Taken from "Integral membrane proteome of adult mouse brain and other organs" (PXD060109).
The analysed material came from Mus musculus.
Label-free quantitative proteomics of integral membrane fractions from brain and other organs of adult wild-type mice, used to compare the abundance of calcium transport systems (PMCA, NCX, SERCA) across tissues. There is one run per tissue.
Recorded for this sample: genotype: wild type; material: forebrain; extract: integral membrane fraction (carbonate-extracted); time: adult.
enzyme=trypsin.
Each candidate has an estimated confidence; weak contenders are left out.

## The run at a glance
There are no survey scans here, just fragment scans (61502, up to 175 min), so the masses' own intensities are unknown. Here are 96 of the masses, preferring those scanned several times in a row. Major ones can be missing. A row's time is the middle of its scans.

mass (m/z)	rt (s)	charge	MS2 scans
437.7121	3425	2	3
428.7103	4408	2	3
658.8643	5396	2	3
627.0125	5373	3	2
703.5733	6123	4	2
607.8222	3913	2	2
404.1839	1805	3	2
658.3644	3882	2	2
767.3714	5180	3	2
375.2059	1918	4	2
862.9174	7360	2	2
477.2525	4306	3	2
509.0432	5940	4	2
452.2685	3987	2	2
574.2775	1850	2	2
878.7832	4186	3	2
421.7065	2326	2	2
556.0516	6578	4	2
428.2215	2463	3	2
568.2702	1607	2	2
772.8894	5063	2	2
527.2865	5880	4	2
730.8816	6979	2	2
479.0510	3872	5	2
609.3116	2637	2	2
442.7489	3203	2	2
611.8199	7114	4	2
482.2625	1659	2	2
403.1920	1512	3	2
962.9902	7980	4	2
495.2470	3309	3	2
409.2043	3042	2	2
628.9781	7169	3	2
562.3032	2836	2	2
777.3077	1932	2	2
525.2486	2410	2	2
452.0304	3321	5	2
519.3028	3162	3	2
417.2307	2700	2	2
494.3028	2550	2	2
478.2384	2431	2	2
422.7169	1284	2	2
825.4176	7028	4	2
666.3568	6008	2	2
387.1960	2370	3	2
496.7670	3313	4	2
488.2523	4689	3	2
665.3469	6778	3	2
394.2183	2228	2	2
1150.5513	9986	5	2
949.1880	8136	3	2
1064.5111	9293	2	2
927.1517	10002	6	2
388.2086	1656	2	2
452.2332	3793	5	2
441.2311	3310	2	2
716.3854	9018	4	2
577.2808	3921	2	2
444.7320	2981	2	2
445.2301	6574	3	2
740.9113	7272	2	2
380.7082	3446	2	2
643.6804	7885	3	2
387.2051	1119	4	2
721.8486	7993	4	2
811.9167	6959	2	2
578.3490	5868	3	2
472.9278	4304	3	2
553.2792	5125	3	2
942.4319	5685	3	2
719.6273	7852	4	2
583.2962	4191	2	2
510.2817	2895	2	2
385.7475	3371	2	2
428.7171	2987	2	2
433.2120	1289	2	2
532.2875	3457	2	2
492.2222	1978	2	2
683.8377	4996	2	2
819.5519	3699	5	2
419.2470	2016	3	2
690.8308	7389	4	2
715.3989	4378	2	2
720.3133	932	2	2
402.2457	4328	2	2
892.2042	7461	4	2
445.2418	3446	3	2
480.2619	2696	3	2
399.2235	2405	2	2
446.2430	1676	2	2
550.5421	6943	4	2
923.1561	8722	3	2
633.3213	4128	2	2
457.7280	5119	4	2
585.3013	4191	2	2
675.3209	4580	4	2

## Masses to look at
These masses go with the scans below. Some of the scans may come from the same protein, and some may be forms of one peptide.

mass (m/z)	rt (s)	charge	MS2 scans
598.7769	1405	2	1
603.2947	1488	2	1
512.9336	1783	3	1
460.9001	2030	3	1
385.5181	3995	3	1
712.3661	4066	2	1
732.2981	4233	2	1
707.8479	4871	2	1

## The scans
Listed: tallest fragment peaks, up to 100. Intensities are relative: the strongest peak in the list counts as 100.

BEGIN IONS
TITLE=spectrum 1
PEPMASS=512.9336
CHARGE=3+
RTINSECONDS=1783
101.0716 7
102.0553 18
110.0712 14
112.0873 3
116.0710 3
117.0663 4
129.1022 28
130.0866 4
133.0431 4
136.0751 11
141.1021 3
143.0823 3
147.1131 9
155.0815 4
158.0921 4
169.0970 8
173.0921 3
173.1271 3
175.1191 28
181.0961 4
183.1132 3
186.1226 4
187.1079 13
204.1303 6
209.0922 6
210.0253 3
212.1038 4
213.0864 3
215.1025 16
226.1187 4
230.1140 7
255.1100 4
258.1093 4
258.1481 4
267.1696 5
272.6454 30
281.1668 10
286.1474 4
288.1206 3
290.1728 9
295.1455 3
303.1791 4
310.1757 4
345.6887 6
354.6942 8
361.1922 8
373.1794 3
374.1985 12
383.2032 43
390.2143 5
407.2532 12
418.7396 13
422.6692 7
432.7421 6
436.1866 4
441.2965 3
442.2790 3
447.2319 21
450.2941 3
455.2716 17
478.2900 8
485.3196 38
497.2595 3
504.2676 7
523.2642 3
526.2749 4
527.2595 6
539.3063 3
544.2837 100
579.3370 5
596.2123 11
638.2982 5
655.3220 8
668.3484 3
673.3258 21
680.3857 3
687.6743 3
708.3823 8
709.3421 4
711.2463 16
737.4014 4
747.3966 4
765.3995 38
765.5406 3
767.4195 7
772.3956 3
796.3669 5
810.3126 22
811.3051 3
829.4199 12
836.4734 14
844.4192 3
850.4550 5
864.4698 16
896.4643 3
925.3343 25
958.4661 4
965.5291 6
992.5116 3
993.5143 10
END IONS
Best candidate: RLHATEGVEPGSQR
Chance of being right: 99%
Not ruled out: none in contention
Matched peaks: 101.0716 -> Q immonium | 102.0553 -> E immonium | 110.0712 -> H immonium | 112.0873 -> R-NH3 immonium | 155.0815 -> internal PG | 158.0921 -> y1-NH3 | 173.0921 -> internal AT | 175.1191 -> y1 | 204.1303 -> b3^2 | 272.6454 -> y5^2 | 281.1668 -> b5-H2O^2 | 286.1474 -> y2-NH3 | 288.1206 -> internal TEG | 290.1728 -> b5^2 | 303.1791 -> y2 | 345.6887 -> b6-H2O^2 | 354.6942 -> b6^2 | 373.1794 -> y3-NH3 | 374.1985 -> b7-H2O^2 | 383.2032 -> b7^2 | 390.2143 -> y3 | 407.2532 -> b3 | 432.7421 -> b8^2 | 447.2319 -> y4 | 450.2941 -> a4 | 478.2900 -> b4 | 497.2595 -> b9^2 | 526.2749 -> y5-H2O | 527.2595 -> y5-NH3 | 544.2837 -> y5 | 579.3370 -> b5 | 655.3220 -> y6-H2O | 673.3258 -> y6 | 680.3857 -> a6 | 708.3823 -> b6 | 747.3966 -> b7-H2O | 765.3995 -> b7 | 772.3956 -> y7 | 829.4199 -> y8 | 836.4734 -> a8 | 864.4698 -> b8 | 958.4661 -> y9 | 993.5143 -> b9

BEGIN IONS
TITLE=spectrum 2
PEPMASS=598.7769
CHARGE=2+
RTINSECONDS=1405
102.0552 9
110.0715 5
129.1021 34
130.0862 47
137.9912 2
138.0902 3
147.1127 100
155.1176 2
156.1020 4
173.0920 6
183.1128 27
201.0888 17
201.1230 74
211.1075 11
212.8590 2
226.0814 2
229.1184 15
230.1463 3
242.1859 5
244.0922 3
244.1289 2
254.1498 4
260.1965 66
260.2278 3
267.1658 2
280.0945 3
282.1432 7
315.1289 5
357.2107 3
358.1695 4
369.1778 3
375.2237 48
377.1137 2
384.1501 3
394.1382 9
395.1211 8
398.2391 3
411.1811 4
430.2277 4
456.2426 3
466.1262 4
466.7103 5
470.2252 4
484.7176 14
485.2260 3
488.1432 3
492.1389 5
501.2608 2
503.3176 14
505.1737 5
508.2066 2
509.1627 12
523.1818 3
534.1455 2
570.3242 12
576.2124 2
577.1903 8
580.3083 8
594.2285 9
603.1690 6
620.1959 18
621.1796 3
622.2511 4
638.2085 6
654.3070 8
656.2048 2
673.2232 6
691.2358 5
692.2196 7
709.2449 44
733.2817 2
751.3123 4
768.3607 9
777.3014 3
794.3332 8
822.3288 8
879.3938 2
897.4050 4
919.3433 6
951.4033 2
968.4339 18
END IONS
Best candidate: EVAENC(+47.98)KDIK
Chance of being right: 90%
Not ruled out: none in contention
Matched peaks: 102.0552 -> a1 | 129.1021 -> y1-H2O | 130.0862 -> y1-NH3 | 147.1127 -> y1 | 173.0920 -> internal AE-CO | 201.0888 -> internal AE | 201.1230 -> a2 | 211.1075 -> b2-H2O | 226.0814 -> internal EN-H2O | 229.1184 -> b2 | 242.1859 -> y2-H2O | 244.0922 -> internal EN | 244.1289 -> internal KD | 260.1965 -> y2 | 280.0945 -> internal C(+47.98)K | 282.1432 -> b3-H2O | 315.1289 -> internal AEN | 357.2107 -> y3-H2O | 375.2237 -> y3 | 394.1382 -> internal NC(+47.98)K | 395.1211 -> internal C(+47.98)KD | 466.1262 -> internal AENC(+47.98) | 484.7176 -> y8^2 | 503.3176 -> y4 | 508.2066 -> internal C(+47.98)KDI | 509.1627 -> internal NC(+47.98)KD | 523.1818 -> internal ENC(+47.98)K | 654.3070 -> y5 | 768.3607 -> y6 | 794.3332 -> a7 | 822.3288 -> b7 | 879.3938 -> y7-H2O | 897.4050 -> y7 | 919.3433 -> b8-H2O | 951.4033 -> y8-NH3 | 968.4339 -> y8

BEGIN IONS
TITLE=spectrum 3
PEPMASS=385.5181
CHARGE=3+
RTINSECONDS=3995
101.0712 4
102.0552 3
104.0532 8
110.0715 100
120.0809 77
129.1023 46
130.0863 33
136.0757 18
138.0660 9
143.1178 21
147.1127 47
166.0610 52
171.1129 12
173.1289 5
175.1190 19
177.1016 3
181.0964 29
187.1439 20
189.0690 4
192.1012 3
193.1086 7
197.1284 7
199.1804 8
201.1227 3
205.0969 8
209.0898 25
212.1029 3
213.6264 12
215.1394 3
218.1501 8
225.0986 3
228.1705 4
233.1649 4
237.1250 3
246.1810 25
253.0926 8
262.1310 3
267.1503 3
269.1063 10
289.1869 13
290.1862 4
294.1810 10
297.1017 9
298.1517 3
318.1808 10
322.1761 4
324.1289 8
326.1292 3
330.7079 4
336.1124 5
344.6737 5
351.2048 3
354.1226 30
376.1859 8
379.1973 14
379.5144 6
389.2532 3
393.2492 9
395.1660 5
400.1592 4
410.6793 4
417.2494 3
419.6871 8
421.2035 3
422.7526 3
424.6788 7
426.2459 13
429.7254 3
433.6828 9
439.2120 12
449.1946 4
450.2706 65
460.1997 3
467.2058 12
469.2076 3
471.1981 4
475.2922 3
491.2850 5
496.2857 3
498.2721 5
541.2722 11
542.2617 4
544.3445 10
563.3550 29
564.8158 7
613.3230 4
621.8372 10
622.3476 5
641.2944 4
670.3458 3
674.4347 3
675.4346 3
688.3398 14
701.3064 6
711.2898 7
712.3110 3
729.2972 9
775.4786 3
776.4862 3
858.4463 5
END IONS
Best candidate: (+27.99)-HMGLFDHAAK
Chance of being right: 85%
Not ruled out: none in contention
Matched peaks: 104.0532 -> M immonium | 110.0715 -> H immonium | 120.0809 -> F immonium | 129.1023 -> y1-H2O | 130.0863 -> y1-NH3 | 138.0660 -> a1 | 143.1178 -> internal GL-CO | 147.1127 -> y1 | 166.0610 -> b1 | 171.1129 -> internal GL | 189.0690 -> internal MG | 201.1227 -> y2-NH3 | 213.6264 -> y4^2 | 218.1501 -> y2 | 225.0986 -> b4-H2O^2 | 253.0926 -> internal DH | 262.1310 -> y5-H2O^2 | 269.1063 -> a2 | 289.1869 -> y3 | 297.1017 -> b2 | 318.1808 -> internal GLF | 324.1289 -> internal DHA | 326.1292 -> a3 | 336.1124 -> b3-H2O | 344.6737 -> y6^2 | 354.1226 -> b3 | 376.1859 -> internal LFD | 379.5144 -> precursor-H2O^3 | 395.1660 -> internal DHAA | 400.1592 -> internal FDH | 424.6788 -> b7-H2O^2 | 426.2459 -> y4 | 429.7254 -> y8^2 | 433.6828 -> b7^2 | 439.2120 -> a4 | 449.1946 -> b4-H2O | 460.1997 -> b8-H2O^2 | 467.2058 -> b4 | 469.2076 -> b8^2 | 471.1981 -> internal FDHA | 541.2722 -> y5 | 688.3398 -> y6 | 701.3064 -> a6 | 711.2898 -> b6-H2O | 729.2972 -> b6 | 858.4463 -> y8

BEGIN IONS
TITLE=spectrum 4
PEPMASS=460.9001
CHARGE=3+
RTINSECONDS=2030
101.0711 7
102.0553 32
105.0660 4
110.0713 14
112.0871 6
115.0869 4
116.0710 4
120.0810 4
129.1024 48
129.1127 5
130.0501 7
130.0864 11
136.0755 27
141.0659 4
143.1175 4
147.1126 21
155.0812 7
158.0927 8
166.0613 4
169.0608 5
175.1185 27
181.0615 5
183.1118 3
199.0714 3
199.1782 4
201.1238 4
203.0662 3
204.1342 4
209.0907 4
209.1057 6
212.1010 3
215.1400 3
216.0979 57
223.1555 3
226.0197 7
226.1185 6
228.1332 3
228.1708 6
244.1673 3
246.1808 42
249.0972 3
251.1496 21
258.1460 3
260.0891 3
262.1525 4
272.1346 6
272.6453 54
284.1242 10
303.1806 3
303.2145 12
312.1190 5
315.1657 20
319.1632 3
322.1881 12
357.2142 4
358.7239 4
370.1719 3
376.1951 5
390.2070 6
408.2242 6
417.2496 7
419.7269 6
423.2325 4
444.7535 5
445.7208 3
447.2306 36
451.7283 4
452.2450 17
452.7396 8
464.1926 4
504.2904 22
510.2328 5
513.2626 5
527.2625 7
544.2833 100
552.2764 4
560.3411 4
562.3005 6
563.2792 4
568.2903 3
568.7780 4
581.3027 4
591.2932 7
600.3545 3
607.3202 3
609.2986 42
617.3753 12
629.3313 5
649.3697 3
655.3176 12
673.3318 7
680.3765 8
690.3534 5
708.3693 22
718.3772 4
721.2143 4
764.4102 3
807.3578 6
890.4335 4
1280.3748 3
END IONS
Against scan 1, the neutral mass is about 156.10 Da lighter. The peaks in common include scan 1's y1, y2, y3, y4, y5, y5^2 and y6. Moved by the same mass: that scan's b3 to 251.1496 (b2 here), b4 to 322.1881 (b3 here), b5 to 423.2325 (b4 here), b6 to 552.2764 (b5 here), b7 to 609.2986 (b6 here).
Best candidate: LHATEGVEPGSQR
Chance of being right: 99%
Not ruled out: none in contention
Matched peaks: 101.0711 -> Q immonium | 102.0553 -> E immonium | 110.0713 -> H immonium | 112.0871 -> R-NH3 immonium | 129.1127 -> R immonium | 158.0927 -> y1-NH3 | 175.1185 -> y1 | 223.1555 -> a2 | 251.1496 -> b2 | 272.6453 -> y5^2 | 284.1242 -> internal EPG | 303.1806 -> y2 | 322.1881 -> b3 | 370.1719 -> internal PGSQ | 390.2070 -> y3 | 423.2325 -> b4 | 447.2306 -> y4 | 527.2625 -> y5-NH3 | 544.2833 -> y5 | 552.2764 -> b5 | 581.3027 -> a6 | 591.2932 -> b6-H2O | 609.2986 -> b6 | 655.3176 -> y6-H2O | 673.3318 -> y6 | 680.3765 -> a7 | 690.3534 -> b7-H2O | 708.3693 -> b7

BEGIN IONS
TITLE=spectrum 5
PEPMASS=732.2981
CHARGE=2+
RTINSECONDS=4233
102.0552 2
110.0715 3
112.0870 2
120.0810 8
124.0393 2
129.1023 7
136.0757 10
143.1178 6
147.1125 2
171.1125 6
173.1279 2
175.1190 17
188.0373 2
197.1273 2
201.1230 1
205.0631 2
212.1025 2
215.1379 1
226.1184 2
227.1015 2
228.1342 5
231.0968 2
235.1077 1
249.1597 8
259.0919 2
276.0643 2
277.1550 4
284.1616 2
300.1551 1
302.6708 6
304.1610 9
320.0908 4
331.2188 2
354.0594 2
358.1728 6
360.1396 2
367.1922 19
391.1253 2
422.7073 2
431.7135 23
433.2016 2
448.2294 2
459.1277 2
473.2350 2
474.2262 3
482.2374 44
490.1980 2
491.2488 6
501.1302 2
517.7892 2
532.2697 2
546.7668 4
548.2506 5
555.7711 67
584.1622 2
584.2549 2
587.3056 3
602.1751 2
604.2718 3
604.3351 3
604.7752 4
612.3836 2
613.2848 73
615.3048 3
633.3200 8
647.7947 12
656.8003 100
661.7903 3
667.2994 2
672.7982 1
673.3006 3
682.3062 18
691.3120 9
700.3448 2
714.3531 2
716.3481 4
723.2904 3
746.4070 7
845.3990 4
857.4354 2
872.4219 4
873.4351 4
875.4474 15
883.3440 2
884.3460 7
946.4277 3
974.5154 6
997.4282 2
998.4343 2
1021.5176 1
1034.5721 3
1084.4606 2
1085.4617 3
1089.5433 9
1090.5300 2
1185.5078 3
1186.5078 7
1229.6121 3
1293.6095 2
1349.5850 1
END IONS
Best candidate: C(+47.98)SDFTEEIC(+57.02)RR
Chance of being right: 90%
Not ruled out: none in contention
Matched peaks: 102.0552 -> E immonium | 112.0870 -> R-NH3 immonium | 120.0810 -> F immonium | 175.1190 -> y1 | 231.0968 -> internal TE | 259.0919 -> internal EE | 331.2188 -> y2 | 354.0594 -> b3 | 360.1396 -> internal TEE | 367.1922 -> y5^2 | 422.7073 -> y6-H2O^2 | 431.7135 -> y6^2 | 473.2350 -> y7-H2O^2 | 474.2262 -> y3-NH3 | 482.2374 -> y7^2 | 491.2488 -> y3 | 501.1302 -> b4 | 546.7668 -> y8-H2O^2 | 555.7711 -> y8^2 | 584.1622 -> b5-H2O | 587.3056 -> y4-NH3 | 602.1751 -> b5 | 604.3351 -> y4 | 604.7752 -> y9-NH3^2 | 613.2848 -> y9^2 | 647.7947 -> y10-H2O^2 | 656.8003 -> y10^2 | 716.3481 -> y5-NH3 | 723.2904 -> precursor-H2O^2 | 845.3990 -> y6-NH3

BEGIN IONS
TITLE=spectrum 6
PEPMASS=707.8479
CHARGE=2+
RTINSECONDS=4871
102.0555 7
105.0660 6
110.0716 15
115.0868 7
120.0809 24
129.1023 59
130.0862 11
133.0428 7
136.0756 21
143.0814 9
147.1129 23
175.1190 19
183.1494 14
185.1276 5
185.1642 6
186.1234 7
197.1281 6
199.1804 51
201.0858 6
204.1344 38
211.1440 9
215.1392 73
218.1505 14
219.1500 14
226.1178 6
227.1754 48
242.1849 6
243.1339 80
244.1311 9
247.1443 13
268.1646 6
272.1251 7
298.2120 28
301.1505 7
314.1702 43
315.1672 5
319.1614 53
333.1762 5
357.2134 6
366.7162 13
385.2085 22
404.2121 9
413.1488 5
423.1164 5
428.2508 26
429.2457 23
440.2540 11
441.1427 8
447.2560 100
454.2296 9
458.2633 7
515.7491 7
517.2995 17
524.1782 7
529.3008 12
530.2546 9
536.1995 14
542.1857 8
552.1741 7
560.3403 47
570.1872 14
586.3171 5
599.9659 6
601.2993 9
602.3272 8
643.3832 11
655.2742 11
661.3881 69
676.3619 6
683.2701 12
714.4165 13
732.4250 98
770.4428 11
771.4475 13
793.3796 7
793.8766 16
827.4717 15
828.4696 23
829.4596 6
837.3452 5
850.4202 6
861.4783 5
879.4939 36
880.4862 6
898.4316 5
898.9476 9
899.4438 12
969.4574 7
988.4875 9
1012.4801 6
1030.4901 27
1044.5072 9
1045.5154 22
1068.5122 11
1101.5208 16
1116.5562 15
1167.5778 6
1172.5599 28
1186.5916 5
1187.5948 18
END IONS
Best candidate: IEAAC(+47.98)FATIKDGK
Chance of being right: 90%
Not ruled out: none in contention
Matched peaks: 102.0555 -> E immonium | 115.0868 -> internal AA-CO | 120.0809 -> F immonium | 129.1023 -> y1-H2O | 130.0862 -> y1-NH3 | 143.0814 -> internal AA | 147.1129 -> y1 | 186.1234 -> y2-H2O | 201.0858 -> internal EA | 204.1344 -> y2 | 215.1392 -> a2 | 242.1849 -> internal IK | 243.1339 -> b2 | 244.1311 -> internal KD | 272.1251 -> internal EAA | 301.1505 -> y3-H2O | 314.1702 -> b3 | 319.1614 -> y3 | 357.2134 -> a4 | 366.7162 -> y7^2 | 385.2085 -> b4 | 423.1164 -> internal EAAC(+47.98) | 429.2457 -> y4-H2O | 440.2540 -> y8^2 | 441.1427 -> internal AAC(+47.98)F | 447.2560 -> y4 | 458.2633 -> internal TIKD | 515.7491 -> y9^2 | 536.1995 -> b5 | 560.3403 -> y5 | 643.3832 -> y6-H2O | 655.2742 -> a6 | 661.3881 -> y6 | 683.2701 -> b6 | 714.4165 -> y7-H2O | 732.4250 -> y7 | 837.3452 -> b8-H2O | 861.4783 -> y8-H2O | 879.4939 -> y8 | 1012.4801 -> y9-H2O | 1030.4901 -> y9 | 1101.5208 -> y10 | 1172.5599 -> y11

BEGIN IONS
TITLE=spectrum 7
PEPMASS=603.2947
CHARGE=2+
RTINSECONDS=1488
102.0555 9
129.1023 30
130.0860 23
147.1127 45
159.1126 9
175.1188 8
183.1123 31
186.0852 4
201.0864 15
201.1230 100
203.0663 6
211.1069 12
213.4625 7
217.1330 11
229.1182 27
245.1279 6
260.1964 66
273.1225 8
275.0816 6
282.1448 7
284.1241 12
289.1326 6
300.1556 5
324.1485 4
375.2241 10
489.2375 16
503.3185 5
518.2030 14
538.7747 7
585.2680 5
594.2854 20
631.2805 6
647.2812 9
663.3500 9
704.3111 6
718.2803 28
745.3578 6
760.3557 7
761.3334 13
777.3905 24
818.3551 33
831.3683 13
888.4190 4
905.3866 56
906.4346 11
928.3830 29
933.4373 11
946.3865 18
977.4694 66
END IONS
Relative to scan 2, the neutral mass is about 9.04 Da heavier. Recurring here: that scan's b2, y1, y2, y3 and y4. Shifted by that mass: scan 2's b7 to 831.3683, y5 to 663.3500, y6 to 777.3905, y7 to 906.4346, y8 to 977.4694.
Best candidate: EVAENC(+57.02)KDIK
Chance of being right: 99%
Not ruled out: none in contention
Matched peaks: 102.0555 -> a1 | 129.1023 -> y1-H2O | 130.0860 -> y1-NH3 | 147.1127 -> y1 | 201.0864 -> internal AE | 201.1230 -> a2 | 211.1069 -> b2-H2O | 229.1182 -> b2 | 260.1964 -> y2 | 275.0816 -> internal NC(+57.02) | 282.1448 -> b3-H2O | 289.1326 -> internal C(+57.02)K | 300.1556 -> b3 | 375.2241 -> y3 | 489.2375 -> y8^2 | 503.3185 -> y4 | 518.2030 -> internal NC(+57.02)KD | 538.7747 -> y9^2 | 594.2854 -> precursor-H2O^2 | 663.3500 -> y5 | 777.3905 -> y6 | 831.3683 -> b7 | 888.4190 -> y7-H2O | 906.4346 -> y7 | 928.3830 -> b8-H2O | 946.3865 -> b8 | 977.4694 -> y8
Probably mixed in: DSVSGGGPC(+57.02)TNR, charge 2, m/z 603.76; its peaks: 175.1188 -> y1 | 203.0663 -> b2 | 704.3111 -> y6 | 761.3334 -> y7 | 818.3551 -> y8 | 905.3866 -> y9

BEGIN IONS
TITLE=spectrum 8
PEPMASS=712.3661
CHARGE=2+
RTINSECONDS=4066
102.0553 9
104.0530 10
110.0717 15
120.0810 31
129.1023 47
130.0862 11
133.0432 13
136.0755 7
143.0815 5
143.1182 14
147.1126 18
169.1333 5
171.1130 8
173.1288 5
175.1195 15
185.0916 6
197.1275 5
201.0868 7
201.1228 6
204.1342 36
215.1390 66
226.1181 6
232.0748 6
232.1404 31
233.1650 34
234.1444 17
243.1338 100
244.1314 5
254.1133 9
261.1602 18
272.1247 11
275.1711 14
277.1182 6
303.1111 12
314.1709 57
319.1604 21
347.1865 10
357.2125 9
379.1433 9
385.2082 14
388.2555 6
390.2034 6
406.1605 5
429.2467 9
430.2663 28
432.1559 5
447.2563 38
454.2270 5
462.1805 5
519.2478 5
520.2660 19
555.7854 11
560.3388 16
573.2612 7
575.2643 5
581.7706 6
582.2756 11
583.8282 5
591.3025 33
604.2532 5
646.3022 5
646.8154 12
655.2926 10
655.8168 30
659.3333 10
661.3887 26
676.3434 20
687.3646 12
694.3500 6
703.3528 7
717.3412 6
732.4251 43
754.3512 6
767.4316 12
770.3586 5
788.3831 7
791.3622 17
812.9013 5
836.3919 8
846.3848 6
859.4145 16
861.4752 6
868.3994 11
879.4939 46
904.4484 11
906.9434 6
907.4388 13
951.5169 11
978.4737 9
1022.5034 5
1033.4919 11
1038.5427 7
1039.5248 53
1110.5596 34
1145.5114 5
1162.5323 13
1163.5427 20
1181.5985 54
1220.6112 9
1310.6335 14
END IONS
Relative to scan 6, the neutral mass is about 9.04 Da heavier. Shared peaks include that scan's y1, y2, y3, y4, y5, y6, y7 and y8. Moved by the same mass, divided by the ion's charge: scan 6's y9 to 1039.5248, y9^2 to 520.2660, y10 to 1110.5596, y11 to 1181.5985.
Best candidate: IEAAC(+57.02)FATIKDGK
Chance of being right: 99%
Not ruled out: none in contention
Matched peaks: 102.0553 -> E immonium | 120.0810 -> F immonium | 129.1023 -> y1-H2O | 130.0862 -> y1-NH3 | 133.0432 -> C(cam) immonium | 143.0815 -> internal AA | 147.1126 -> y1 | 201.0868 -> internal EA | 204.1342 -> y2 | 215.1390 -> a2 | 232.0748 -> internal AC(+57.02) | 243.1338 -> b2 | 244.1314 -> internal KD | 254.1133 -> internal EAA-H2O | 272.1247 -> internal EAA | 303.1111 -> internal AAC(+57.02) | 314.1709 -> b3 | 319.1604 -> y3 | 357.2125 -> a4 | 379.1433 -> internal AC(+57.02)F | 385.2082 -> b4 | 429.2467 -> y4-H2O | 432.1559 -> internal EAAC(+57.02) | 447.2563 -> y4 | 520.2660 -> y9^2 | 555.7854 -> y10^2 | 560.3388 -> y5 | 591.3025 -> y11^2 | 646.8154 -> y12-H2O^2 | 661.3887 -> y6 | 732.4251 -> y7 | 846.3848 -> b8-H2O | 861.4752 -> y8-H2O | 879.4939 -> y8 | 1022.5034 -> y9-NH3 | 1039.5248 -> y9 | 1110.5596 -> y10 | 1181.5985 -> y11 | 1310.6335 -> y12
Probably mixed in: LFEELDSNKDGR, charge 2, m/z 711.85; its peaks: 175.1195 -> y1 | 232.1404 -> y2 | 261.1602 -> b2 | 390.2034 -> b3 | 519.2478 -> b4 | 791.3622 -> y7 | 904.4484 -> y8 | 1033.4919 -> y9 | 1162.5323 -> y10

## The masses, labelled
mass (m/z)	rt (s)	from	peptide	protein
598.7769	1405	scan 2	EVAENC(+47.98)KDIK	Idh3a
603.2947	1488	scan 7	EVAENC(+57.02)KDIK	Idh3a
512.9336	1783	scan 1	RLHATEGVEPGSQR	Ubtd2
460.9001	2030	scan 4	LHATEGVEPGSQR	Ubtd2
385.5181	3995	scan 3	(+27.99)-HMGLFDHAAK	Idh3a
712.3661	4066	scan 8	IEAAC(+57.02)FATIKDGK	Idh3a
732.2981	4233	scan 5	C(+47.98)SDFTEEIC(+57.02)RR	Idh3a
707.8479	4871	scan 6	IEAAC(+47.98)FATIKDGK	Idh3a

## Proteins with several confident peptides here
- Scans 1 and 4: 2 peptides of Ubiquitin domain-containing protein 2 (Ubtd2, Q6PGH0). These scans cover residues 180-193 of its 234 residues.
- Scans 2, 3, 5, 6, 7 and 8: 4 peptides of Isocitrate dehydrogenase [NAD] subunit alpha, mitochondrial (Idh3a, Q9D6R2). These scans cover residues 217-226, 317-339 and 351-361 of its 366 residues.